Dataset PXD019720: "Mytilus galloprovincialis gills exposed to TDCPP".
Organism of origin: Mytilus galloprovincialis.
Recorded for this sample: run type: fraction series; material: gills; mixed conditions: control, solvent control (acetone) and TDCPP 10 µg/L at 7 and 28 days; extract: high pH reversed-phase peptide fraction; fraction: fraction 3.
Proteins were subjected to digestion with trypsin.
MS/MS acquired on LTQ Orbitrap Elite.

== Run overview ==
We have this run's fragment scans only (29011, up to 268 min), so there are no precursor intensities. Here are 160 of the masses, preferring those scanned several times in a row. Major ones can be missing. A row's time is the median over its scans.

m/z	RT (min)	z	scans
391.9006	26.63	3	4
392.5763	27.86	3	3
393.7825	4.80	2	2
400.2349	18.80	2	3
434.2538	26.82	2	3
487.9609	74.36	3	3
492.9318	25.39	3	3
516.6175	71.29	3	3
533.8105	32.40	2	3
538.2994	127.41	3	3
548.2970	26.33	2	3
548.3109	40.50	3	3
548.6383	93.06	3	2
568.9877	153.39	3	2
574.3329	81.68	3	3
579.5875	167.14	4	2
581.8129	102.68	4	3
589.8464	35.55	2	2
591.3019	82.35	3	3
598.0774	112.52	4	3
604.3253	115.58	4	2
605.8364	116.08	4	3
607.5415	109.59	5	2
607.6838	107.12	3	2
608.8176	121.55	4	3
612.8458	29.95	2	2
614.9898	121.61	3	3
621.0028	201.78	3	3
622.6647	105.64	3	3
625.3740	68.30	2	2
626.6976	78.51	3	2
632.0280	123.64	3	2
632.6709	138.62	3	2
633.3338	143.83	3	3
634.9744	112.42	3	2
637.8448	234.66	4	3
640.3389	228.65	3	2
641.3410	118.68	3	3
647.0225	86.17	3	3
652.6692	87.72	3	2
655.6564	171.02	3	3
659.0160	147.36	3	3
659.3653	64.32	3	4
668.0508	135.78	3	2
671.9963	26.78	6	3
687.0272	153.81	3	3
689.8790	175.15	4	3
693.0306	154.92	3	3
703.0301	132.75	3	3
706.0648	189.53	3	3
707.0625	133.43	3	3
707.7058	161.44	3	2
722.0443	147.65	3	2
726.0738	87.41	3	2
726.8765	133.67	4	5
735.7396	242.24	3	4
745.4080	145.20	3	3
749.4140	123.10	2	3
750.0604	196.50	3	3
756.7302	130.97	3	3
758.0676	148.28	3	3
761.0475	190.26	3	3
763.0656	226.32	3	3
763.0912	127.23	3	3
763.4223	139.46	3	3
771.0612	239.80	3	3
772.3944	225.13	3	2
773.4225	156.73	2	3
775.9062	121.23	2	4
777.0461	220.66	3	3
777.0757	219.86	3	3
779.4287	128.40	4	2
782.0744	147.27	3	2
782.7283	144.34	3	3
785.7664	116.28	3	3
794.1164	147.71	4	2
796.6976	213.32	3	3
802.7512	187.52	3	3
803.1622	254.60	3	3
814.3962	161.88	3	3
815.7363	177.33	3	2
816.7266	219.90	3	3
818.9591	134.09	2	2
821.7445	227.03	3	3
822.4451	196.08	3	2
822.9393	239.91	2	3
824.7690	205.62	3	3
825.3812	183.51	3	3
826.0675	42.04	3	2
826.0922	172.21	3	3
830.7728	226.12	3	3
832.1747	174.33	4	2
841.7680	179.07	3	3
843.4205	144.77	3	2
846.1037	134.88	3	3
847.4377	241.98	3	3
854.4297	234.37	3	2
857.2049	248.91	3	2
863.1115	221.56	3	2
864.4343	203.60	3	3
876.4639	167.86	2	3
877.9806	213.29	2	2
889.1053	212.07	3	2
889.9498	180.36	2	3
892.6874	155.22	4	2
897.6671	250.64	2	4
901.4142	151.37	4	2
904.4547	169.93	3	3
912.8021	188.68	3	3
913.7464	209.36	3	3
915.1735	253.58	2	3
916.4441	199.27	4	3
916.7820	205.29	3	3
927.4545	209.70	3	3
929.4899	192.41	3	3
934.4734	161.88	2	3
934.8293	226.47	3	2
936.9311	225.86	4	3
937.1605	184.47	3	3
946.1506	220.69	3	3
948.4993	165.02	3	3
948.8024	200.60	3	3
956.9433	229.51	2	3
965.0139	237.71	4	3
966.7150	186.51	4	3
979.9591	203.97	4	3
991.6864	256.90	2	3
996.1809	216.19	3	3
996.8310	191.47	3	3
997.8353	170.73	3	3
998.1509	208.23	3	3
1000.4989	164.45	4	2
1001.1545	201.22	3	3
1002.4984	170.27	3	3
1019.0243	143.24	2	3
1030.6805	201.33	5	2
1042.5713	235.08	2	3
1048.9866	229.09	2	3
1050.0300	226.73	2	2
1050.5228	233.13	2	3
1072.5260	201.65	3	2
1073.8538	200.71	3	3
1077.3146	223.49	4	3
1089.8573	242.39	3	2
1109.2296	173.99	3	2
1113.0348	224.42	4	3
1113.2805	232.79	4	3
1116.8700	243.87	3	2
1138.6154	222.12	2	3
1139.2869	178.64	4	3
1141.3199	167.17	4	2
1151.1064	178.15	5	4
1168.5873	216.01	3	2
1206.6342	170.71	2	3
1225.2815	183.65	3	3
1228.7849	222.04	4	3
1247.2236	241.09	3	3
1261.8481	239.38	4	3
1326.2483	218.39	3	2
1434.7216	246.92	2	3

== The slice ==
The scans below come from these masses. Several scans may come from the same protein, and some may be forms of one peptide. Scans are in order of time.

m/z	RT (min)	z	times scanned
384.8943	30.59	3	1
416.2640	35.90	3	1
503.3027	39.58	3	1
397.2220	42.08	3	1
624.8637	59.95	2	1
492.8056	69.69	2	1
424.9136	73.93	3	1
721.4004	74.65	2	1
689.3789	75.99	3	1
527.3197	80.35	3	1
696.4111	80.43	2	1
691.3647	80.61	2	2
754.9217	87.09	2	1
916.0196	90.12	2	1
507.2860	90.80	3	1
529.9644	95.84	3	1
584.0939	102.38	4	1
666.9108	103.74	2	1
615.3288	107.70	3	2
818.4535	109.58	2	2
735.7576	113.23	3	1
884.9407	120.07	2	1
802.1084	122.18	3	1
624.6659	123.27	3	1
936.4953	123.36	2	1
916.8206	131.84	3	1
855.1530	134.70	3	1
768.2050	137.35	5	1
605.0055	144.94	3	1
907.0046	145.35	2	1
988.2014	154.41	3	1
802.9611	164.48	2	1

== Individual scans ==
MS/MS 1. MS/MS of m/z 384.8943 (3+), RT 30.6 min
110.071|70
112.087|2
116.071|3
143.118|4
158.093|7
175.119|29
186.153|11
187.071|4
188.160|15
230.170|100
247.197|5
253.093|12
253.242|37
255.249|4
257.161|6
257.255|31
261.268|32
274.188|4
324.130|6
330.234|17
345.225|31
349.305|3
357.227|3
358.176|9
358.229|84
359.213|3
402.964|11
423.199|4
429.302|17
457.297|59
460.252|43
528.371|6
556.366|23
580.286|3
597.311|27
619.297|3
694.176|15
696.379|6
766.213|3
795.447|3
Annotation:
* 175.119 = y(1)+ +R
* 274.188 = y(2)+ +V
* 345.225 = y(3)+ +A
* 460.252 = y(4)+ +D
* 597.311 = y(5)+ +H
* 696.379 = y(6)+ +V
* 795.447 = y(7)+ +V
* 358.229 = b(1)+ +[TMT6plex]-Q
* 457.297 = b(2)+ +V
* 556.366 = b(3)+ +V
* 158.093 = y(1)-NH3+
* 257.161 = y(2)-NH3+
* 580.286 = y(5)-NH3+
* 330.234 = a(1)+
* 429.302 = a(2)+
* 528.371 = a(3)+
* 187.071 = internal DA
* 253.093 = internal HD
* 324.130 = internal HDA
* 423.199 = internal VHDA
* 110.071 = imm(H)
* 112.087 = imm(R-NH3)
* 230.170 = whole tag
Match: [TMT6plex]-QVVHDAVR
Chance of being right: 99%
Other candidates: n/a
From: Uncharacterized protein (MGAL_10B058881, A0A8B6GMJ1)

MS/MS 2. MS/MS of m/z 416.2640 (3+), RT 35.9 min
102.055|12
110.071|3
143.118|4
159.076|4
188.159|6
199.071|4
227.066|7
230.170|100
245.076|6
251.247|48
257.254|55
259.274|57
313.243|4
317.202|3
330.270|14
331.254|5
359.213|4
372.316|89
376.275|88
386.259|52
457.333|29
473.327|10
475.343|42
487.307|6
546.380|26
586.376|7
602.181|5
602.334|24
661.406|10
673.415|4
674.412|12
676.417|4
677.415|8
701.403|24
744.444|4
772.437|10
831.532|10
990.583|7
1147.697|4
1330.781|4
Annotation:
* 376.275 = y(1)+ +K[TMT6plex]
* 475.343 = y(2)+ +V
* 546.380 = y(3)+ +A
* 661.406 = y(4)+ +D
* 1147.697 = y(6)+ +K[TMT6plex]E
* 457.333 = b(2)+ +VK[TMT6plex]
* 586.376 = b(3)+ +E
* 701.403 = b(4)+ +D
* 772.437 = b(5)+ +A
* 744.444 = a(5)+
* 602.334 = internal K[TMT6plex]ED
* 102.055 = imm(E)
* 230.170 = whole tag
Match: VK[TMT6plex]EDAVK[TMT6plex]
Chance of being right: 99%
Other candidates: n/a
From: Myosin heavy chain (MGAL_10B062845, A0A8B6EPW8)

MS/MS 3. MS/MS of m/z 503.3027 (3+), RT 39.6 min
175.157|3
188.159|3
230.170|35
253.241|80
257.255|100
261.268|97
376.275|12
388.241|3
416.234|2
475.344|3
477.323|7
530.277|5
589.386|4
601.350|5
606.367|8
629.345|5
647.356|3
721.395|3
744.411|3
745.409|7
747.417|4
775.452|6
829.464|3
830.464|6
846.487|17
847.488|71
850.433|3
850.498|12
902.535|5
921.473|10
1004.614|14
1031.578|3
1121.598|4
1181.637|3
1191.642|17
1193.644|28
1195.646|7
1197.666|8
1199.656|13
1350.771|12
Annotation:
* 376.275 = y(1)+ +K[TMT6plex]
* 477.323 = y(2)+ +T
* 606.367 = y(3)+ +E
* 721.395 = y(4)+ +D
* 850.433 = y(5)+ +E
* 921.473 = y(6)+ +A
* 902.535 = b(4)+
* 1031.578 = b(5)+ +E
* 230.170 = whole tag
Match: [TMT6plex]-K[TMT6plex]AEDETK[TMT6plex]
Chance of being right: 90%
Other candidates: n/a
From: Myosin heavy chain (MGAL_10B062845, A0A8B6EPW8)

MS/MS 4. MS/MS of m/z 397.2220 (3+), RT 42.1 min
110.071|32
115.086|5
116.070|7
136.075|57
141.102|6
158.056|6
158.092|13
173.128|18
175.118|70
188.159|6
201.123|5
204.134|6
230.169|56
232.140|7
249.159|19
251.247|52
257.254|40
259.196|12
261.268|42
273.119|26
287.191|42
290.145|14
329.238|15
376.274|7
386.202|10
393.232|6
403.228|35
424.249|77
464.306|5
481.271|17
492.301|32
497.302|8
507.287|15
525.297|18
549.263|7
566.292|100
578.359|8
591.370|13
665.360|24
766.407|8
Annotation:
* 175.118 = y(1)+ +R
* 290.145 = y(2)+ +D
* 403.228 = y(3)+ +L
* 566.292 = y(4)+ +Y
* 665.360 = y(5)+ +V
* 766.407 = y(6)+ +T
* 287.191 = b(1)+ +[TMT6plex]-G
* 424.249 = b(2)+ +H
* 525.297 = b(3)+ +T
* 158.092 = y(1)-NH3+
* 273.119 = y(2)-NH3+
* 386.202 = y(3)-NH3+
* 549.263 = y(4)-NH3+
* 507.287 = b(3)-H2O+
* 259.196 = a(1)+
* 497.302 = a(3)+
* 173.128 = internal TV-CO
* 201.123 = internal TV
* 110.071 = imm(H)
* 136.075 = imm(Y)
* 230.169 = whole tag
Match: [TMT6plex]-GHTVYLDR
Chance of being right: 99%
Other candidates: n/a
From: Uncharacterized protein (MGAL_10B025309, A0A8B6GM70)

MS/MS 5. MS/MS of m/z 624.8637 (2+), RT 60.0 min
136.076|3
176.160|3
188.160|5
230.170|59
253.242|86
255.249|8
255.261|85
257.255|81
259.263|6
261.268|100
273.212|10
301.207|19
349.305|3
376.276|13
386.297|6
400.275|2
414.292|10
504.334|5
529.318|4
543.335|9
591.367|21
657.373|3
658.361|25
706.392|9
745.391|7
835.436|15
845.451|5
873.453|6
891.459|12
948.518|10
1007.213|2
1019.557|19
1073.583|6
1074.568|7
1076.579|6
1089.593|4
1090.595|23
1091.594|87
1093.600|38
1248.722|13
Annotation:
* 376.276 = y(1)+ +K[TMT6plex]
* 504.334 = y(2)+ +Q
* 591.367 = y(3)+ +S
* 706.392 = y(4)+ +D
* 835.436 = y(5)+ +E
* 948.518 = y(6)+ +L
* 301.207 = b(1)+ +[TMT6plex]-A
* 414.292 = b(2)+ +L
* 543.335 = b(3)+ +E
* 658.361 = b(4)+ +D
* 745.391 = b(5)+ +S
* 873.453 = b(6)+ +Q
* 273.212 = a(1)+
* 386.297 = a(2)+
* 1248.722 = p+
* 230.170 = whole tag
Match: [TMT6plex]-ALEDSQK[TMT6plex]
Chance of being right: 99%
Other candidates: n/a
From: Myosin heavy chain (MGAL_10B062845, A0A8B6EPW8)

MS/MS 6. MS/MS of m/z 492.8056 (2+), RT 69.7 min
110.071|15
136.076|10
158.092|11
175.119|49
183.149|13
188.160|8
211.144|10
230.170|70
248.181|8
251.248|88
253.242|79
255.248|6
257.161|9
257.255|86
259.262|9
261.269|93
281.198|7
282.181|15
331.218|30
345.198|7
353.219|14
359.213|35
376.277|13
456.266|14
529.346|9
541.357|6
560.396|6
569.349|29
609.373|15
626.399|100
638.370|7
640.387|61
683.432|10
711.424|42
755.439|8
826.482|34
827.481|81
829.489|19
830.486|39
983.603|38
Annotation:
* 175.119 = y(1)+ +R
* 529.346 = y(5)+
* 626.399 = y(6)+ +P
* 359.213 = b(1)+ +[TMT6plex]-E
* 456.266 = b(2)+ +P
* 569.349 = b(3)+ +L
* 640.387 = b(4)+ +A
* 711.424 = b(5)+ +A
* 158.092 = y(1)-NH3+
* 257.161 = y(2)-NH3+
* 609.373 = y(6)-NH3+
* 331.218 = a(1)+
* 541.357 = a(3)+
* 683.432 = a(5)+
* 282.181 = internal PLA
* 353.219 = internal PLAA
* 230.170 = whole tag
Match: [TMT6plex]-EPLAAVR
Chance of being right: 99%
Other candidates: n/a
From: UBX domain-containing protein 1 (MGAL_10B079089, A0A8B6HQZ9)

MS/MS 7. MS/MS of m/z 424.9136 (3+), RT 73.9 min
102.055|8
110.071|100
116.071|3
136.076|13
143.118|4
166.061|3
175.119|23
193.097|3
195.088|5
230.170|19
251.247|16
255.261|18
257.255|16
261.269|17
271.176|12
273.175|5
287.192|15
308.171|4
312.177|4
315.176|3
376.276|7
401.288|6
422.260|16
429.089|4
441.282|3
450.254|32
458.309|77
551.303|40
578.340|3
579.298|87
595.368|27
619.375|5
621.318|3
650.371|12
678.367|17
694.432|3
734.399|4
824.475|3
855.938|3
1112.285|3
Annotation:
* 175.119 = y(1)+ +R
* 401.288 = y(3)+ +II
* 458.309 = y(4)+ +G
* 595.368 = y(5)+ +H
* 694.432 = y(6)+ +V
* 287.192 = b(1)+ +[TMT6plex]-G
* 450.254 = b(2)+ +Y
* 579.298 = b(3)+ +E
* 678.367 = b(4)+ +V
* 271.176 = y(2)-NH3+
* 441.282 = y(4)-NH3+
* 578.340 = y(5)-NH3+
* 422.260 = a(2)+
* 551.303 = a(3)+
* 650.371 = a(4)+
* 195.088 = internal HG
* 308.171 = internal HGI
* 102.055 = imm(E)
* 110.071 = imm(H)
* 136.076 = imm(Y)
* 230.170 = whole tag
Match: [TMT6plex]-GYEVHGIIR
Chance of being right: 99%
Other candidates: n/a
From: GDP-mannose 4,6 dehydratase (MGAL_10B025326, A0A8B6F978)

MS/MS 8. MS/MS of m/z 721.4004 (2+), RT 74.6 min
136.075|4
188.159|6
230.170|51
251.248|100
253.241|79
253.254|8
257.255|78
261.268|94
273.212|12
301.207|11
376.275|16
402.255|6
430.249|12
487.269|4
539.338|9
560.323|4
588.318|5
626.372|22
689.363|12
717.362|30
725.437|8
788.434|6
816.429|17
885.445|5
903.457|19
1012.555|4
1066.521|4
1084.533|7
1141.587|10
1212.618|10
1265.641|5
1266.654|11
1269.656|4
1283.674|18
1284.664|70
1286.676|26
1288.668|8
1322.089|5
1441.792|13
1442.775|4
Annotation:
* 376.275 = y(1)+ +K[TMT6plex]
* 539.338 = y(2)+ +Y
* 626.372 = y(3)+ +S
* 725.437 = y(4)+ +V
* 1012.555 = y(7)+ +GTE
* 1141.587 = y(8)+ +E
* 301.207 = b(1)+ +[TMT6plex]-A
* 430.249 = b(2)+ +E
* 487.269 = b(3)+ +G
* 588.318 = b(4)+ +T
* 717.362 = b(5)+ +E
* 816.429 = b(6)+ +V
* 903.457 = b(7)+ +S
* 1066.521 = b(8)+ +Y
* 885.445 = b(7)-H2O+
* 273.212 = a(1)+
* 402.255 = a(2)+
* 560.323 = a(4)+
* 689.363 = a(5)+
* 788.434 = a(6)+
* 1441.792 = p+
* 136.075 = imm(Y)
* 230.170 = whole tag
Match: [TMT6plex]-AEGTEVSYK[TMT6plex]
Chance of being right: 99%
Other candidates: n/a
From: C2HC/C3H-type domain-containing protein (MGAL_10B009777, A0A8B6FIL2)

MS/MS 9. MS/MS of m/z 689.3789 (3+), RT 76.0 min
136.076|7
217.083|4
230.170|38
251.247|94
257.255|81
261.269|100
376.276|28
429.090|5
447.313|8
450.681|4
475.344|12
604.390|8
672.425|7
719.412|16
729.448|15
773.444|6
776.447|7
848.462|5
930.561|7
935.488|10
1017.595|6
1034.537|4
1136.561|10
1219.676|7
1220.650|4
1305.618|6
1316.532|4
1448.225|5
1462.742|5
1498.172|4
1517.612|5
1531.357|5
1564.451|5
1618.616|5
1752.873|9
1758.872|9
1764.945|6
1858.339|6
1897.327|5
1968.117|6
Annotation:
* 376.276 = y(1)+ +K[TMT6plex]
* 475.344 = y(2)+ +V
* 604.390 = y(3)+ +E
* 719.412 = y(4)+ +D
* 848.462 = y(5)+ +E
* 935.488 = y(6)+ +S
* 1136.561 = y(8)+ +SN
* 930.561 = b(4)+
* 1017.595 = b(5)+ +S
* 1462.742 = b(9)+
* 230.170 = whole tag
Match: [TMT6plex]-K[TMT6plex]DIDSNSEDEVK[TMT6plex]
Chance of being right: 99%
Other candidates: n/a
From: 26S proteasome regulatory subunit N6 (MGAL_10B067305, A0A8B6CCJ8)

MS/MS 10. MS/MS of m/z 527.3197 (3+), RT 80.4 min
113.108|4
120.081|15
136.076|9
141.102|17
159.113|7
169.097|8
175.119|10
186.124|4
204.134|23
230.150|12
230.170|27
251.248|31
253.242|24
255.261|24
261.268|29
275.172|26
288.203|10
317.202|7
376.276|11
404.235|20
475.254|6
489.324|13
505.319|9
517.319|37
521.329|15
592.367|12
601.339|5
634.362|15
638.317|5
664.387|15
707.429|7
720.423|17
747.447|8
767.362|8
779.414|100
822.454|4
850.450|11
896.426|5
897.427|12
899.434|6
Annotation:
* 376.276 = y(1)+ +K[TMT6plex]
* 505.319 = y(2)+ +E
* 634.362 = y(3)+ +E
* 747.447 = y(4)+ +I
* 521.329 = b(2)+ +K[TMT6plex]Y
* 592.367 = b(3)+ +A
* 720.423 = b(4)+ +Q
* 136.076 = imm(Y)
* 230.170 = whole tag
Match: K[TMT6plex]YAQIIEEK[TMT6plex]
Chance of being right: 95%
Other candidates: n/a
From: Myosin heavy chain (MGAL_10B062845, A0A8B6EPW8)

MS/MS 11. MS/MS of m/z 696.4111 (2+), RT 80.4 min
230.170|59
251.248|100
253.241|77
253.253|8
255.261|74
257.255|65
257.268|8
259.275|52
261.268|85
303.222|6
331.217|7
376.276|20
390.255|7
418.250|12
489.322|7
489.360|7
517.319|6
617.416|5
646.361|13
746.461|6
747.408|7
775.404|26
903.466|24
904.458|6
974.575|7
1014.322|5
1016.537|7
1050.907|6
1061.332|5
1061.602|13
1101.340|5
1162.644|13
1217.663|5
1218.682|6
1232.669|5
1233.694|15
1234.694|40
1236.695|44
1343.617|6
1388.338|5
Annotation:
* 376.276 = y(1)+ +K[TMT6plex]
* 489.360 = y(2)+ +I
* 617.416 = y(3)+ +Q
* 746.461 = y(4)+ +E
* 974.575 = y(6)+ +VE
* 1061.602 = y(7)+ +S
* 331.217 = b(1)+ +[TMT6plex]-T
* 418.250 = b(2)+ +S
* 517.319 = b(3)+ +V
* 646.361 = b(4)+ +E
* 775.404 = b(5)+ +E
* 903.466 = b(6)+ +Q
* 1016.537 = b(7)+ +I
* 303.222 = a(1)+
* 390.255 = a(2)+
* 489.322 = a(3)+
* 747.408 = a(5)+
* 230.170 = whole tag
Match: [TMT6plex]-TSVEEQIK[TMT6plex]
Chance of being right: 99%
Other candidates: n/a
From: Coiled-coil domain-containing protein 189 (MGAL_10B004396, A0A8B6HFV4)

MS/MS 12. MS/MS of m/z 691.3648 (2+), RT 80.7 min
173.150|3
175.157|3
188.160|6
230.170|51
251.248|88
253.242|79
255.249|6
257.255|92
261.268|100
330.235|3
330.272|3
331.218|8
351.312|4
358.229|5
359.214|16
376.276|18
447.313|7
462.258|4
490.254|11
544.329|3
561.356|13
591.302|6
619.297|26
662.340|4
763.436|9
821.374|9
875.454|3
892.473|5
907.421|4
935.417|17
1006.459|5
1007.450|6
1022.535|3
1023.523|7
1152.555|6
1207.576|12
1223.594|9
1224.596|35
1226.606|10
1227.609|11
Annotation:
* 376.276 = y(1)+ +K[TMT6plex]
* 447.313 = y(2)+ +A
* 561.356 = y(3)+ +N
* 763.436 = y(5)+ +AM
* 892.473 = y(6)+ +E
* 1023.523 = y(7)+ +M
* 359.214 = b(1)+ +[TMT6plex]-E
* 490.254 = b(2)+ +M
* 619.297 = b(3)+ +E
* 821.374 = b(5)+ +AM
* 935.417 = b(6)+ +N
* 1006.459 = b(7)+ +A
* 544.329 = y(3)-NH3+
* 875.454 = y(6)-NH3+
* 331.218 = a(1)+
* 462.258 = a(2)+
* 591.302 = a(3)+
* 907.421 = a(6)+
* 230.170 = whole tag
Match: [TMT6plex]-EMEAMNAK[TMT6plex]
Chance of being right: 99%
Other candidates: n/a
From: Myosin heavy chain (MGAL_10B062845, A0A8B6EPW8)

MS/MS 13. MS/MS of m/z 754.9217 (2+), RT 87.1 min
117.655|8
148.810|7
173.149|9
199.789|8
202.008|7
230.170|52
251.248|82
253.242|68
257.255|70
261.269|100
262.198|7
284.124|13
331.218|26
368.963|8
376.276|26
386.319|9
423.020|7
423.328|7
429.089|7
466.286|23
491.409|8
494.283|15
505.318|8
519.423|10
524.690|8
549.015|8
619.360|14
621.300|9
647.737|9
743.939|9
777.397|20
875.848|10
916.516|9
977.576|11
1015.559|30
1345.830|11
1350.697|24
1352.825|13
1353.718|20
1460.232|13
Annotation:
* 376.276 = y(1)+ +K[TMT6plex]
* 505.318 = y(2)+ +E
* 619.360 = y(3)+ +N
* 1015.559 = y(7)+
* 331.218 = b(1)+ +[TMT6plex]-T
* 494.283 = b(2)+ +Y
* 777.397 = b(5)+ +PGE
* 466.286 = a(2)+
* 284.124 = internal PGE
* 230.170 = whole tag
Match: [TMT6plex]-TYPGEINEK[TMT6plex]
Chance of being right: 85%
Other candidates: n/a
From: Uncharacterized protein (MGAL_10B000766, A0A8B6EI79)

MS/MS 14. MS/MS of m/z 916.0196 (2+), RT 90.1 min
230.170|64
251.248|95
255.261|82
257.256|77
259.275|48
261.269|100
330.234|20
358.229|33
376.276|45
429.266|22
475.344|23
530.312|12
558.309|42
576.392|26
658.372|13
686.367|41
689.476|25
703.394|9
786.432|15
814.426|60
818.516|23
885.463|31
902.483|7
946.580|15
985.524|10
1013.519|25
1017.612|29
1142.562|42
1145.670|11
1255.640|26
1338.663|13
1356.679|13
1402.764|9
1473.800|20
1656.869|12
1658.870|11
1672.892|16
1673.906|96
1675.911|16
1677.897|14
Annotation:
* 376.276 = y(1)+ +K[TMT6plex]
* 475.344 = y(2)+ +V
* 576.392 = y(3)+ +T
* 689.476 = y(4)+ +L
* 818.516 = y(5)+ +E
* 946.580 = y(6)+ +Q
* 1017.612 = y(7)+ +A
* 1145.670 = y(8)+ +Q
* 1402.764 = y(10)+ +EQ
* 1473.800 = y(11)+ +A
* 358.229 = b(1)+ +[TMT6plex]-Q
* 429.266 = b(2)+ +A
* 558.309 = b(3)+ +E
* 686.367 = b(4)+ +Q
* 814.426 = b(5)+ +Q
* 885.463 = b(6)+ +A
* 1013.519 = b(7)+ +Q
* 1142.562 = b(8)+ +E
* 1255.640 = b(9)+ +L
* 330.234 = a(1)+
* 530.312 = a(3)+
* 658.372 = a(4)+
* 786.432 = a(5)+
* 985.524 = a(7)+
* 230.170 = whole tag
Match: [TMT6plex]-QAEQQAQELTVK[TMT6plex]
Chance of being right: 99%
Other candidates: n/a
From: Myosin heavy chain (MGAL_10B062845, A0A8B6EPW8)

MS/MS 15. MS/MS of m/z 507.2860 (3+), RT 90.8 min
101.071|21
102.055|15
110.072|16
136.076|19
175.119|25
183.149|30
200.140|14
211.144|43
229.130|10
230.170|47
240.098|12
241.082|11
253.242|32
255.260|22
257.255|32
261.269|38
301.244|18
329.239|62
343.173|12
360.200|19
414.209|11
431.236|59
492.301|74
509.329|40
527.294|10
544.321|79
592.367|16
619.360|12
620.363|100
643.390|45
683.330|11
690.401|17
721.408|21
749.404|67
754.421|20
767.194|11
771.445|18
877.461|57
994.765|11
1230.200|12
Annotation:
* 175.119 = y(1)+ +R
* 360.200 = y(3)+ +NA
* 431.236 = y(4)+ +A
* 544.321 = y(5)+ +I
* 643.390 = y(6)+ +V
* 771.445 = y(7)+ +Q
* 329.239 = b(1)+ +[TMT6plex]-V
* 492.301 = b(2)+ +Y
* 620.363 = b(3)+ +Q
* 749.404 = b(4)+ +E
* 877.461 = b(5)+ +Q
* 229.130 = y(2)-NH3+
* 343.173 = y(3)-NH3+
* 414.209 = y(4)-NH3+
* 527.294 = y(5)-NH3+
* 754.421 = y(7)-NH3+
* 301.244 = a(1)+
* 592.367 = a(3)+
* 721.408 = a(4)+
* 101.071 = imm(Q)
* 102.055 = imm(E)
* 136.076 = imm(Y)
* 230.170 = whole tag
Match: [TMT6plex]-VYQEQVIANAR
Chance of being right: 99%
Other candidates: n/a
From: Glycine hydroxymethyltransferase (MGAL_10B065489, A0A8B6D9L9)

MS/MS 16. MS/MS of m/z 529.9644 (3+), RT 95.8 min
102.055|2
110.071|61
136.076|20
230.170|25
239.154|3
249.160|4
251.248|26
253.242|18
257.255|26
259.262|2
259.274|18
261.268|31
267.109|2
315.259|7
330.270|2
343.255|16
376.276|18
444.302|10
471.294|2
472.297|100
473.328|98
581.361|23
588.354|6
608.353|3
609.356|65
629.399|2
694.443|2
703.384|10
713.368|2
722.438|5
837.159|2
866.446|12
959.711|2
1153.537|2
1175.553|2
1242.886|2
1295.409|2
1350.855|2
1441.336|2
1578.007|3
Annotation:
* 376.276 = y(1)+ +K[TMT6plex]
* 473.328 = y(2)+ +P
* 588.354 = y(3)+ +D
* 703.384 = y(4)+ +D
* 866.446 = y(5)+ +Y
* 343.255 = b(1)+ +[TMT6plex]-I
* 472.297 = b(2)+ +E
* 609.356 = b(3)+ +H
* 722.438 = b(4)+ +L
* 315.259 = a(1)+
* 444.302 = a(2)+
* 581.361 = a(3)+
* 694.443 = a(4)+
* 267.109 = internal EH
* 102.055 = imm(E)
* 110.071 = imm(H)
* 136.076 = imm(Y)
* 230.170 = whole tag
Match: [TMT6plex]-IEHLYDDPK[TMT6plex]
Chance of being right: 99%
Other candidates: n/a
From: GDP-mannose 4,6 dehydratase (MGAL_10B025326, A0A8B6F978)

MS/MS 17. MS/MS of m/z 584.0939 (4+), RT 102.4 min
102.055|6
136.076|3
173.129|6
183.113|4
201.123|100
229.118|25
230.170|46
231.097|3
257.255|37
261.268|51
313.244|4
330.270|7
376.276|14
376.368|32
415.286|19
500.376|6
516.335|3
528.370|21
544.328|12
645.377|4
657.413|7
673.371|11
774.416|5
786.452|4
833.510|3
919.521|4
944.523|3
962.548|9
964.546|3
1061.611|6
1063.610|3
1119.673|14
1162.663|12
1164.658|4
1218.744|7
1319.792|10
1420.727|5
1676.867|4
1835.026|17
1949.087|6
Annotation:
* 376.276 = y(1)+ +K[TMT6plex]
* 1119.673 = y(5)+
* 1218.744 = y(6)+ +V
* 1319.792 = y(7)+ +T
* 229.118 = b(2)+ +DL
* 201.123 = a(2)+
* 528.370 = internal LGK[TMT6plex]
* 544.328 = internal GK[TMT6plex]E
* 657.413 = internal LGK[TMT6plex]E
* 673.371 = internal GK[TMT6plex]EE
* 102.055 = imm(E)
* 230.170 = whole tag
Match: DLLGK[TMT6plex]EETVEEQK[TMT6plex]K[TMT6plex]
Chance of being right: 85%
Other candidates: n/a
From: Myosin heavy chain (MGAL_10B062845, A0A8B6EPW8)

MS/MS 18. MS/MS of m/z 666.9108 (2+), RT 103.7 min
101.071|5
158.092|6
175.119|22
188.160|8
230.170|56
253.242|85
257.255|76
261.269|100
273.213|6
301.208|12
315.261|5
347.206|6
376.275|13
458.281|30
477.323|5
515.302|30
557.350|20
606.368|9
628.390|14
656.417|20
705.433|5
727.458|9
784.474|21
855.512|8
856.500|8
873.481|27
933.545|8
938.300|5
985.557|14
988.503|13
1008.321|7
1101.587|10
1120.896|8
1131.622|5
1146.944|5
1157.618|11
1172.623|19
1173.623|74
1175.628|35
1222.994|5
Annotation:
* 376.275 = y(1)+ +K[TMT6plex]
* 477.323 = y(2)+ +T
* 606.368 = y(3)+ +E
* 705.433 = y(4)+ +V
* 933.545 = y(6)+ +DI
* 301.208 = b(1)+ +[TMT6plex]-A
* 515.302 = b(3)+ +VD
* 628.390 = b(4)+ +I
* 727.458 = b(5)+ +V
* 856.500 = b(6)+ +E
* 273.213 = a(1)+
* 230.170 = whole tag
Match: [TMT6plex]-AVDIVETK[TMT6plex]
Chance of being right: 90%
Other candidates: n/a
From: KY-like immunoglobulin-like domain-containing protein (MGAL_10B043373, A0A8B6BRD1)
Likely co-fragmented peptide: [TMT6plex]-LDVVQAETAR, charge 2, m/z 665.88; its peaks: y(1)+ 175.119, y(3)+ 347.206, b(2)+ 458.281, b(3)+ 557.350, b(4)+ 656.417, b(5)+ 784.474, b(6)+ 855.512, y(8)+ 873.481, y(9)+ 988.503

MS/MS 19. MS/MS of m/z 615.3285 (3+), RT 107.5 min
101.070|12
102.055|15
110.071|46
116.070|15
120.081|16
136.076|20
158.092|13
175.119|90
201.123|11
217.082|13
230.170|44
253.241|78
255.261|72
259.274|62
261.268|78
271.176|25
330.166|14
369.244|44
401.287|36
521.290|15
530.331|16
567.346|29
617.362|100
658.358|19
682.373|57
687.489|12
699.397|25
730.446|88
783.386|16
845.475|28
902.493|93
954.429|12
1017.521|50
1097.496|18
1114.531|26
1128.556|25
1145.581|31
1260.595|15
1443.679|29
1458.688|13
Annotation:
* 175.119 = y(1)+ +R
* 401.287 = y(3)+ +LI
* 530.331 = y(4)+ +E
* 617.362 = y(5)+ +S
* 730.446 = y(6)+ +L
* 845.475 = y(7)+ +D
* 902.493 = y(8)+ +G
* 1017.521 = y(9)+ +D
* 1145.581 = y(10)+ +Q
* 1260.595 = y(11)+ +D
* 699.397 = b(4)+
* 1114.531 = b(8)+
* 1443.679 = b(11)+ +LSE
* 158.092 = y(1)-NH3+
* 271.176 = y(2)-NH3+
* 1128.556 = y(10)-NH3+
* 567.346 = b(3)-NH3+
* 682.373 = b(4)-NH3+
* 1097.496 = b(8)-NH3+
* 201.123 = internal LS
* 217.082 = internal TD
* 330.166 = internal LSE
* 101.070 = imm(Q)
* 102.055 = imm(E)
* 230.170 = whole tag
Match: [TMT6plex]-RPTDQDGDLSELIR
Chance of being right: 99%
Other candidates: n/a
From: Uncharacterized protein (MGAL_10B024005, A0A8B6BG88)

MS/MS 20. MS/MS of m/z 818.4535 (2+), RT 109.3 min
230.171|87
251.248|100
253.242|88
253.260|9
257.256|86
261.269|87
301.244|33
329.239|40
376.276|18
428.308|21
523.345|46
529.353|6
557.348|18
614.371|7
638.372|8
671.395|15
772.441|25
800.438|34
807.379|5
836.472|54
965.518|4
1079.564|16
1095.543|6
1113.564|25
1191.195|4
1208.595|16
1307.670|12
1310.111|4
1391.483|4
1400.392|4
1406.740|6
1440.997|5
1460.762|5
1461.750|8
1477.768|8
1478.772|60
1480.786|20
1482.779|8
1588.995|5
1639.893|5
Annotation:
* 376.276 = y(1)+ +K[TMT6plex]
* 523.345 = y(2)+ +F
* 638.372 = y(3)+ +D
* 836.472 = y(5)+ +PT
* 965.518 = y(6)+ +E
* 1079.564 = y(8)+ +GG
* 1208.595 = y(9)+ +E
* 1307.670 = y(10)+ +V
* 329.239 = b(1)+ +[TMT6plex]-V
* 428.308 = b(2)+ +V
* 557.348 = b(3)+ +E
* 614.371 = b(4)+ +G
* 671.395 = b(5)+ +G
* 800.438 = b(6)+ +E
* 1113.564 = b(9)+ +PTD
* 301.244 = a(1)+
* 529.353 = a(3)+
* 772.441 = a(6)+
* 230.171 = whole tag
Match: [TMT6plex]-VVEGGEPTDFK[TMT6plex]
Chance of being right: 99%
Other candidates: n/a
From: Advillin (MGAL_10B091153, A0A8B6C2D1)

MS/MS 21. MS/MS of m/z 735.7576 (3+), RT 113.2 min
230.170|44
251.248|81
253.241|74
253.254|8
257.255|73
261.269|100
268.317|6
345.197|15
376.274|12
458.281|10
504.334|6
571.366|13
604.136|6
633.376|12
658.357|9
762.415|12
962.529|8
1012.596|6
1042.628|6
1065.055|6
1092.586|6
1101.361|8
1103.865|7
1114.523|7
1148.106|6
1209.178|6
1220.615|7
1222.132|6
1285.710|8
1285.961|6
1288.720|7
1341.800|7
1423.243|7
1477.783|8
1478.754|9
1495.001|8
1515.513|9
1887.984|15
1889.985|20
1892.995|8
Annotation:
* 376.274 = y(1)+ +K[TMT6plex]
* 504.334 = y(2)+ +Q
* 633.376 = y(3)+ +E
* 762.415 = y(4)+ +E
* 962.529 = y(6)+ +TV
* 1220.615 = y(8)+ +EE
* 345.197 = b(1)+ +[TMT6plex]-D
* 458.281 = b(2)+ +L
* 571.366 = b(3)+ +L
* 230.170 = whole tag
Match: [TMT6plex]-DLLGK[TMT6plex]EETVEEQK[TMT6plex]
Chance of being right: 90%
Other candidates: n/a
From: Myosin heavy chain (MGAL_10B062845, A0A8B6EPW8)

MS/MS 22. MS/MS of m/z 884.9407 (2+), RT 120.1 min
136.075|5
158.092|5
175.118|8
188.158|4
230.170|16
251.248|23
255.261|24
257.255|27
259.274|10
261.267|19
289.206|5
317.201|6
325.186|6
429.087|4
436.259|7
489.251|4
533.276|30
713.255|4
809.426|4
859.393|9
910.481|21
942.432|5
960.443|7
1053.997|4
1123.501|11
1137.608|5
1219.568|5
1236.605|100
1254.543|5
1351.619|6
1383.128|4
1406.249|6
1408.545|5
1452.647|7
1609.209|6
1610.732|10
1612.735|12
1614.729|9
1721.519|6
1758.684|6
Annotation:
* 175.118 = y(1)+ +R
* 809.426 = y(6)+
* 910.481 = y(7)+ +T
* 1236.605 = y(11)+
* 1351.619 = y(12)+ +N[Deamidated]
* 317.201 = b(1)+ +[TMT6plex]-S
* 533.276 = b(3)+ +TN[Deamidated]
* 859.393 = b(7)+
* 960.443 = b(8)+ +T
* 1123.501 = b(9)+ +Y
* 1254.543 = b(10)+ +M
* 158.092 = y(1)-NH3+
* 1219.568 = y(11)-NH3+
* 942.432 = b(8)-H2O+
* 289.206 = a(1)+
* 136.075 = imm(Y)
* 230.170 = whole tag
Match: [TMT6plex]-STN[Deamidated]GPGDTYMLQVR
Chance of being right: 98%
Other candidates: n/a
From: Advillin (MGAL_10B091153, A0A8B6C2D1)

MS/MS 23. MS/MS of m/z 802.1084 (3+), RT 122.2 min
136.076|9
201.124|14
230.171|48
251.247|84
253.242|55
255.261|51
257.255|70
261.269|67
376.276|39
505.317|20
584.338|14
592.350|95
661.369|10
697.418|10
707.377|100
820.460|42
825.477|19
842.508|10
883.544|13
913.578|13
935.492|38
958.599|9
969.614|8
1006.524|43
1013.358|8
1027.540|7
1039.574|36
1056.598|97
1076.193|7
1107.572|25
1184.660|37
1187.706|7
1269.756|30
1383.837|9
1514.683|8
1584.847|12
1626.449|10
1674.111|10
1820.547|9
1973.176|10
Annotation:
* 376.276 = y(1)+ +K[TMT6plex]
* 505.317 = y(2)+ +E
* 592.350 = y(3)+ +S
* 707.377 = y(4)+ +N[Deamidated]
* 820.460 = y(5)+ +L
* 935.492 = y(6)+ +D
* 1006.524 = y(7)+ +A
* 1107.572 = y(8)+ +T
* 842.508 = b(5)+
* 1056.598 = b(7)+ +VD
* 1184.660 = b(8)+ +Q
* 1584.847 = b(12)+
* 584.338 = b(3)-NH3+
* 697.418 = b(4)-NH3+
* 825.477 = b(5)-NH3+
* 1039.574 = b(7)-NH3+
* 230.171 = whole tag
Match: [TMT6plex]-RSQLQVDQLTADLN[Deamidated]SEK[TMT6plex]
Chance of being right: 99%
Other candidates: n/a
From: Myosin heavy chain (MGAL_10B062845, A0A8B6EPW8)

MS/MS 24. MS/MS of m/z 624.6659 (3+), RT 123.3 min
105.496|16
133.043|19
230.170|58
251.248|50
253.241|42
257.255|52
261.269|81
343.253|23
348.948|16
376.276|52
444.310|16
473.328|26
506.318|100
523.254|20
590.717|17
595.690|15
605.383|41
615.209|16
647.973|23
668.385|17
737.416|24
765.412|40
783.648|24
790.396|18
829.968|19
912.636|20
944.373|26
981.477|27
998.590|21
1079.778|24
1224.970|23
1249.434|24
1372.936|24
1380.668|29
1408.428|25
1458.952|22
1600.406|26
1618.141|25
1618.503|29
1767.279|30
Annotation:
* 376.276 = y(1)+ +K[TMT6plex]
* 343.253 = b(1)+ +[TMT6plex]-L
* 506.318 = b(2)+ +Y
* 605.383 = b(3)+ +V
* 765.412 = b(4)+ +C[Carbamidomethyl]
* 981.477 = b(6)+ +SE
* 737.416 = a(4)+
* 133.043 = imm(C(cam))
* 230.170 = whole tag
Match: [TMT6plex]-LYVC[Carbamidomethyl]SEDEGTLK[TMT6plex]
Chance of being right: 99%
Other candidates: n/a
From: Advillin (MGAL_10B091153, A0A8B6C2D1)

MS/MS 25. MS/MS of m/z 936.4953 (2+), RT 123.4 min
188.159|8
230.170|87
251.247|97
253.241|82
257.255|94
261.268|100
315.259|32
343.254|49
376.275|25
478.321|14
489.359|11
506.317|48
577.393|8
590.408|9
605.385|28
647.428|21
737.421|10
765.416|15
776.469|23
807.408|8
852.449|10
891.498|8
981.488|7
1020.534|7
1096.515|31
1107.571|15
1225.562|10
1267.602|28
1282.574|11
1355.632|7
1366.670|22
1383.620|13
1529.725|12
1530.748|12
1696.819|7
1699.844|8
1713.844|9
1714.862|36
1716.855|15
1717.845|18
Same neutral mass as scan 24, at another charge and at about the same time. Shared peaks include that scan's b(1)+, b(2)+, b(3)+, b(4)+, b(6)+ and y(1)+.
Annotation:
* 376.275 = y(1)+ +K[TMT6plex]
* 489.359 = y(2)+ +L
* 590.408 = y(3)+ +T
* 647.428 = y(4)+ +G
* 776.469 = y(5)+ +E
* 891.498 = y(6)+ +D
* 1020.534 = y(7)+ +E
* 1107.571 = y(8)+ +S
* 1267.602 = y(9)+ +C[Carbamidomethyl]
* 1366.670 = y(10)+ +V
* 1529.725 = y(11)+ +Y
* 343.254 = b(1)+ +[TMT6plex]-L
* 506.317 = b(2)+ +Y
* 605.385 = b(3)+ +V
* 765.416 = b(4)+ +C[Carbamidomethyl]
* 852.449 = b(5)+ +S
* 981.488 = b(6)+ +E
* 1096.515 = b(7)+ +D
* 1225.562 = b(8)+ +E
* 1282.574 = b(9)+ +G
* 1383.620 = b(10)+ +T
* 315.259 = a(1)+
* 478.321 = a(2)+
* 577.393 = a(3)+
* 737.421 = a(4)+
* 1355.632 = a(10)+
* 230.170 = whole tag
Match: [TMT6plex]-LYVC[Carbamidomethyl]SEDEGTLK[TMT6plex]
Chance of being right: 99%
Other candidates: n/a
From: Advillin (MGAL_10B091153, A0A8B6C2D1)

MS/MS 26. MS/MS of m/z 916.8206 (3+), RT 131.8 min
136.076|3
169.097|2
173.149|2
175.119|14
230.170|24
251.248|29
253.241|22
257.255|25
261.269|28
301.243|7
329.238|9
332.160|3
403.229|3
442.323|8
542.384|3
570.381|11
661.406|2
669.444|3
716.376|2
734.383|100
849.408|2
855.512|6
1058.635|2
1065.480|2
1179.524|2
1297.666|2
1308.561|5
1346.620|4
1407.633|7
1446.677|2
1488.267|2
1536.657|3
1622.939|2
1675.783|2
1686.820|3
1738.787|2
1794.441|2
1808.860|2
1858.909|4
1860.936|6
Annotation:
* 175.119 = y(1)+ +R
* 403.229 = y(3)+ +ID
* 734.383 = y(6)+ +PAY
* 849.408 = y(7)+ +D
* 1065.480 = y(9)+ +SE
* 1179.524 = y(10)+ +N
* 1308.561 = y(11)+ +E
* 1407.633 = y(12)+ +V
* 329.238 = b(1)+ +[TMT6plex]-V
* 442.323 = b(2)+ +L
* 570.381 = b(3)+ +Q
* 669.444 = b(4)+ +V
* 855.512 = b(6)+ +GE
* 716.376 = y(6)-H2O+
* 301.243 = a(1)+
* 542.384 = a(3)+
* 169.097 = internal PA
* 332.160 = internal PAY
* 136.076 = imm(Y)
* 230.170 = whole tag
Match: [TMT6plex]-VLQVGEK[TMT6plex]EVENSEDPAYIDR
Chance of being right: 99%
Other candidates: n/a
From: Vinculin (MGAL_10B058989, A0A8B6BJ49)

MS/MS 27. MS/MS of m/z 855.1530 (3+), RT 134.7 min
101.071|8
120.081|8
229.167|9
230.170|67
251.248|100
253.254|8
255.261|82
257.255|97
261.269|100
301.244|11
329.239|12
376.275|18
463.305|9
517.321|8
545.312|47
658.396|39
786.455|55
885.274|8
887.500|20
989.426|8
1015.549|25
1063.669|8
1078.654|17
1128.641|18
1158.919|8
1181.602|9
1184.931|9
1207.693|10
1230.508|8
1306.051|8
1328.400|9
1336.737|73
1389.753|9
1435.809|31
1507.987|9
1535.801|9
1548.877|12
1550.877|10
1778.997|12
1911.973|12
Annotation:
* 376.275 = y(1)+ +K[TMT6plex]
* 463.305 = y(2)+ +S
* 1078.654 = y(5)+ +EEK[TMT6plex]
* 1207.693 = y(6)+ +E
* 1336.737 = y(7)+ +E
* 1435.809 = y(8)+ +V
* 1548.877 = y(9)+ +L
* 329.239 = b(1)+ +[TMT6plex]-V
* 545.312 = b(3)+ +SE
* 658.396 = b(4)+ +I
* 786.455 = b(5)+ +Q
* 887.500 = b(6)+ +T
* 1015.549 = b(7)+ +Q
* 1128.641 = b(8)+ +L
* 301.244 = a(1)+
* 517.321 = a(3)+
* 101.071 = imm(Q)
* 230.170 = whole tag
Match: [TMT6plex]-VSEIQTQLVEEEEK[TMT6plex]SK[TMT6plex]
Chance of being right: 99%
Other candidates: n/a
From: Myosin heavy chain (MGAL_10B062845, A0A8B6EPW8)

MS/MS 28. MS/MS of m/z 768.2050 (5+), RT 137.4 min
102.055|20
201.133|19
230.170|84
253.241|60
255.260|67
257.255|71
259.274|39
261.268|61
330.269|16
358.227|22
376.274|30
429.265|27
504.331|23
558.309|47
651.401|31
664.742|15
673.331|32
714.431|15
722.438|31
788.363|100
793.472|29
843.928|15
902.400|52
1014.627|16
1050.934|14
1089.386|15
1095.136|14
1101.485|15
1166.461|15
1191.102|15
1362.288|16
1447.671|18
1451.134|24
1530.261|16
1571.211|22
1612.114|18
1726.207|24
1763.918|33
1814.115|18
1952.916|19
Annotation:
* 376.274 = y(1)+ +K[TMT6plex]
* 504.331 = y(2)+ +Q
* 651.401 = y(3)+ +F
* 722.438 = y(4)+ +A
* 793.472 = y(5)+ +A
* 358.227 = b(1)+ +[TMT6plex]-Q
* 429.265 = b(2)+ +A
* 558.309 = b(3)+ +E
* 673.331 = b(4)+ +D
* 788.363 = b(5)+ +D
* 902.400 = b(6)+ +N
* 1101.485 = b(8)+ +QA
* 843.928 = b(11)++ +LK[TMT6plex]D
* 1763.918 = y(11)-NH3+
* 714.431 = internal LK[TMT6plex]DQ
* 102.055 = imm(E)
* 230.170 = whole tag
Match: [TMT6plex]-QAEDDNQALK[TMT6plex]DQLEEEEDQK[TMT6plex]AAFQK[TMT6plex]
Chance of being right: 99%
Other candidates: n/a
From: Myosin heavy chain (MGAL_10B062845, A0A8B6EPW8)

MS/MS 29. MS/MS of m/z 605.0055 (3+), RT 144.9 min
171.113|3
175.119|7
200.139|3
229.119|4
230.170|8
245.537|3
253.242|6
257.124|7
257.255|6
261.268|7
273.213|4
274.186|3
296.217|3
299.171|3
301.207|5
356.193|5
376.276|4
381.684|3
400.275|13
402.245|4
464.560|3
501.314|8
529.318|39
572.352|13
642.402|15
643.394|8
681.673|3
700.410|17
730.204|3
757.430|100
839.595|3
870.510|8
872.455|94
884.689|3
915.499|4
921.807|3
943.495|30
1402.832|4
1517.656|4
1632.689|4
Annotation:
* 175.119 = y(1)+ +R
* 274.186 = y(2)+ +V
* 402.245 = y(3)+ +Q
* 501.314 = y(4)+ +V
* 572.352 = y(5)+ +A
* 643.394 = y(6)+ +A
* 700.410 = y(7)+ +G
* 870.510 = y(9)+ +LG
* 301.207 = b(1)+ +[TMT6plex]-A
* 400.275 = b(2)+ +V
* 529.318 = b(3)+ +E
* 642.402 = b(4)+ +L
* 757.430 = b(5)+ +D
* 872.455 = b(6)+ +D
* 943.495 = b(7)+ +A
* 273.213 = a(1)+
* 915.499 = a(7)+
* 171.113 = internal LG
* 229.119 = internal VE
* 257.124 = internal GGAA
* 299.171 = internal AVQ
* 230.170 = whole tag
Match: [TMT6plex]-AVELDDALGGAAVQVR
Chance of being right: 99%
Other candidates: n/a
From: Advillin (MGAL_10B091153, A0A8B6C2D1)

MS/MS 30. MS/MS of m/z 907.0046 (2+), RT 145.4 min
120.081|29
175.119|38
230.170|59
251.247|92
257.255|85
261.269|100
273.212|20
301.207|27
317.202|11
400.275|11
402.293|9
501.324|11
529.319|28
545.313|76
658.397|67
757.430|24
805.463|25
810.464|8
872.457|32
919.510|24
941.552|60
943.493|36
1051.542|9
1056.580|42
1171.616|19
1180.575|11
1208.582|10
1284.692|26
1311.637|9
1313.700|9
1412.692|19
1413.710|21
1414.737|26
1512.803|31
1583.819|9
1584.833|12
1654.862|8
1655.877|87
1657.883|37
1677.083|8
Same neutral mass as scan 29, at another charge and at about the same time. The peaks in common include scan 29's b(1)+, b(2)+, b(3)+, b(5)+, b(6)+, b(7)+ and y(1)+.
Annotation:
* 175.119 = y(1)+ +R
* 941.552 = y(10)+
* 1171.616 = y(12)+ +DD
* 1284.692 = y(13)+ +L
* 1512.803 = y(15)+ +VE
* 301.207 = b(1)+ +[TMT6plex]-A
* 400.275 = b(2)+ +V
* 529.319 = b(3)+ +E
* 757.430 = b(5)+ +LD
* 872.457 = b(6)+ +D
* 943.493 = b(7)+ +A
* 1056.580 = b(8)+ +L
* 273.212 = a(1)+
* 230.170 = whole tag
Match: [TMT6plex]-AVELDDALGGAAVQVR
Chance of being right: 99%
Other candidates: n/a
From: Advillin (MGAL_10B091153, A0A8B6C2D1)

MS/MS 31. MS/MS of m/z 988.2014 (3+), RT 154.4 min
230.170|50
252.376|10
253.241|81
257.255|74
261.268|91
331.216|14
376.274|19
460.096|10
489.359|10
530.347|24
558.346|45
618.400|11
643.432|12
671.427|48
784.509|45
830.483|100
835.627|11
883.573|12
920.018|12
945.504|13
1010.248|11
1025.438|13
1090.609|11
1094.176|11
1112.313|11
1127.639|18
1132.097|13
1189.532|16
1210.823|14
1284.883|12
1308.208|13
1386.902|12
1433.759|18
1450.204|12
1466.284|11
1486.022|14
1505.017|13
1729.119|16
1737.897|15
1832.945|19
Annotation:
* 376.274 = y(1)+ +K[TMT6plex]
* 489.359 = y(2)+ +L
* 618.400 = y(3)+ +E
* 830.483 = y(5)+ +PD
* 945.504 = y(6)+ +D
* 331.216 = b(1)+ +[TMT6plex]-T
* 558.346 = b(3)+ +NI
* 671.427 = b(4)+ +I
* 784.509 = b(5)+ +I
* 883.573 = b(6)+ +V
* 1127.639 = b(8)+ +ED
* 530.347 = a(3)+
* 643.432 = a(4)+
* 230.170 = whole tag
Match: [TMT6plex]-TNIIIVEDGTEDK[TMT6plex]MDPDELK[TMT6plex]
Chance of being right: 99%
Other candidates: n/a
From: Advillin (MGAL_10B091153, A0A8B6C2D1)

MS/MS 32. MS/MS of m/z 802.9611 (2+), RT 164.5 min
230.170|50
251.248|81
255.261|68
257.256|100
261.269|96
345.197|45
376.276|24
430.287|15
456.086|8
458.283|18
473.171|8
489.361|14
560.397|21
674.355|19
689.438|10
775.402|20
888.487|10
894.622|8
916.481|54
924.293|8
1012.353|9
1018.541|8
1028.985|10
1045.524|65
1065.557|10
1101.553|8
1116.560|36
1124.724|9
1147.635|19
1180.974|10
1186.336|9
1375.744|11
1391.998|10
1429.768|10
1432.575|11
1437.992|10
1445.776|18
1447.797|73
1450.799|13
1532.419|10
Annotation:
* 376.276 = y(1)+ +K[TMT6plex]
* 489.361 = y(2)+ +L
* 560.397 = y(3)+ +A
* 689.438 = y(4)+ +E
* 1147.635 = y(8)+
* 345.197 = b(1)+ +[TMT6plex]-D
* 458.283 = b(2)+ +I
* 674.355 = b(4)+ +SE
* 916.481 = b(6)+ +EL
* 1045.524 = b(7)+ +E
* 1116.560 = b(8)+ +A
* 430.287 = a(2)+
* 888.487 = a(6)+
* 230.170 = whole tag
Match: [TMT6plex]-DISEELEALK[TMT6plex]
Chance of being right: 99%
Other candidates: n/a
From: Myosin heavy chain (MGAL_10B062845, A0A8B6EPW8)

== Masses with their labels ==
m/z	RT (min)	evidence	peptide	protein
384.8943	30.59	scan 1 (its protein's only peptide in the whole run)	[TMT6plex]-QVVHDAVR	Uncharacterized protein (A0A8B6GMJ1) (rests on one peptide)
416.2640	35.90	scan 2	VK[TMT6plex]EDAVK[TMT6plex]	Myosin heavy chain (A0A8B6EPW8)
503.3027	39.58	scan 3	[TMT6plex]-K[TMT6plex]AEDETK[TMT6plex]	Myosin heavy chain (A0A8B6EPW8)
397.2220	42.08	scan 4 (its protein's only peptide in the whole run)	[TMT6plex]-GHTVYLDR	Uncharacterized protein (A0A8B6GM70) (rests on one peptide)
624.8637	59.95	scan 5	[TMT6plex]-ALEDSQK[TMT6plex]	Myosin heavy chain (A0A8B6EPW8)
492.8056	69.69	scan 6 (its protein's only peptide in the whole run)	[TMT6plex]-EPLAAVR	UBX domain-containing protein 1 (A0A8B6HQZ9) (rests on one peptide)
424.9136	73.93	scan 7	[TMT6plex]-GYEVHGIIR	GDP-mannose 4,6 dehydratase (A0A8B6F978)
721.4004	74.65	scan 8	[TMT6plex]-AEGTEVSYK[TMT6plex]	C2HC/C3H-type domain-containing protein (A0A8B6FIL2)
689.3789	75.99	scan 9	[TMT6plex]-K[TMT6plex]DIDSNSEDEVK[TMT6plex]	26S proteasome regulatory subunit N6 (A0A8B6CCJ8)
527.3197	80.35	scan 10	K[TMT6plex]YAQIIEEK[TMT6plex]	Myosin heavy chain (A0A8B6EPW8)
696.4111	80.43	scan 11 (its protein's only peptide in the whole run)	[TMT6plex]-TSVEEQIK[TMT6plex]	Coiled-coil domain-containing protein 189 (A0A8B6HFV4) (rests on one peptide)
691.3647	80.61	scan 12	[TMT6plex]-EMEAMNAK[TMT6plex]	Myosin heavy chain (A0A8B6EPW8)
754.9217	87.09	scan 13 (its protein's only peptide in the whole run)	[TMT6plex]-TYPGEINEK[TMT6plex]	Uncharacterized protein (A0A8B6EI79) (rests on one peptide)
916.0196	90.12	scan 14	[TMT6plex]-QAEQQAQELTVK[TMT6plex]	Myosin heavy chain (A0A8B6EPW8)
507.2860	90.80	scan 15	[TMT6plex]-VYQEQVIANAR	Glycine hydroxymethyltransferase (A0A8B6D9L9)
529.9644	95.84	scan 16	[TMT6plex]-IEHLYDDPK[TMT6plex]	GDP-mannose 4,6 dehydratase (A0A8B6F978)
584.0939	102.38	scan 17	DLLGK[TMT6plex]EETVEEQK[TMT6plex]K[TMT6plex]	Myosin heavy chain (A0A8B6EPW8)
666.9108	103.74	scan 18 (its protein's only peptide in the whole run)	[TMT6plex]-AVDIVETK[TMT6plex]	KY-like immunoglobulin-like domain-containing protein (A0A8B6BRD1) (rests on one peptide)
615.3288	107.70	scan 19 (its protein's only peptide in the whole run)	[TMT6plex]-RPTDQDGDLSELIR	Uncharacterized protein (A0A8B6BG88) (rests on one peptide)
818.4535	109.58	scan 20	[TMT6plex]-VVEGGEPTDFK[TMT6plex]	Advillin (A0A8B6C2D1)
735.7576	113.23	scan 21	[TMT6plex]-DLLGK[TMT6plex]EETVEEQK[TMT6plex]	Myosin heavy chain (A0A8B6EPW8)
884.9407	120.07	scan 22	[TMT6plex]-STN[Deamidated]GPGDTYMLQVR	Advillin (A0A8B6C2D1)
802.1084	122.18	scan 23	[TMT6plex]-RSQLQVDQLTADLN[Deamidated]SEK[TMT6plex]	Myosin heavy chain (A0A8B6EPW8)
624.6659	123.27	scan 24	[TMT6plex]-LYVC[Carbamidomethyl]SEDEGTLK[TMT6plex]	Advillin (A0A8B6C2D1)
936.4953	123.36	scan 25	[TMT6plex]-LYVC[Carbamidomethyl]SEDEGTLK[TMT6plex]	Advillin (A0A8B6C2D1)
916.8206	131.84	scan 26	[TMT6plex]-VLQVGEK[TMT6plex]EVENSEDPAYIDR	Vinculin (A0A8B6BJ49)
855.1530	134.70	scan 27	[TMT6plex]-VSEIQTQLVEEEEK[TMT6plex]SK[TMT6plex]	Myosin heavy chain (A0A8B6EPW8)
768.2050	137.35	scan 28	[TMT6plex]-QAEDDNQALK[TMT6plex]DQLEEEEDQK[TMT6plex]AAFQK[TMT6plex]	Myosin heavy chain (A0A8B6EPW8)
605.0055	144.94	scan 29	[TMT6plex]-AVELDDALGGAAVQVR	Advillin (A0A8B6C2D1)
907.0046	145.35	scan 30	[TMT6plex]-AVELDDALGGAAVQVR	Advillin (A0A8B6C2D1)
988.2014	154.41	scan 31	[TMT6plex]-TNIIIVEDGTEDK[TMT6plex]MDPDELK[TMT6plex]	Advillin (A0A8B6C2D1)
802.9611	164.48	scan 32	[TMT6plex]-DISEELEALK[TMT6plex]	Myosin heavy chain (A0A8B6EPW8)

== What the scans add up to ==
- Scans 2, 3, 5, 10, 12, 14, 17, 21, 23, 27, 28 and 32: 12 peptides of Myosin heavy chain (MGAL_10B062845, A0A8B6EPW8). These scans cover residues 406-414, 533-548, 668-677, 707-713, 781-792, 865-889, 904-910, 925-932, 1104-1117, 1164-1170 and 1286-1302 of its 1489 residues.
- Scans 7 and 16: 2 peptides of GDP-mannose 4,6 dehydratase (MGAL_10B025326, A0A8B6F978). These scans cover residues 33-41 and 51-59 of its 298 residues.
- Scans 20, 22, 24, 25, 29, 30 and 31: 5 peptides of Advillin (MGAL_10B091153, A0A8B6C2D1). These scans cover residues 224-243, 277-288, 355-365, 482-497 and 531-544 of its 808 residues.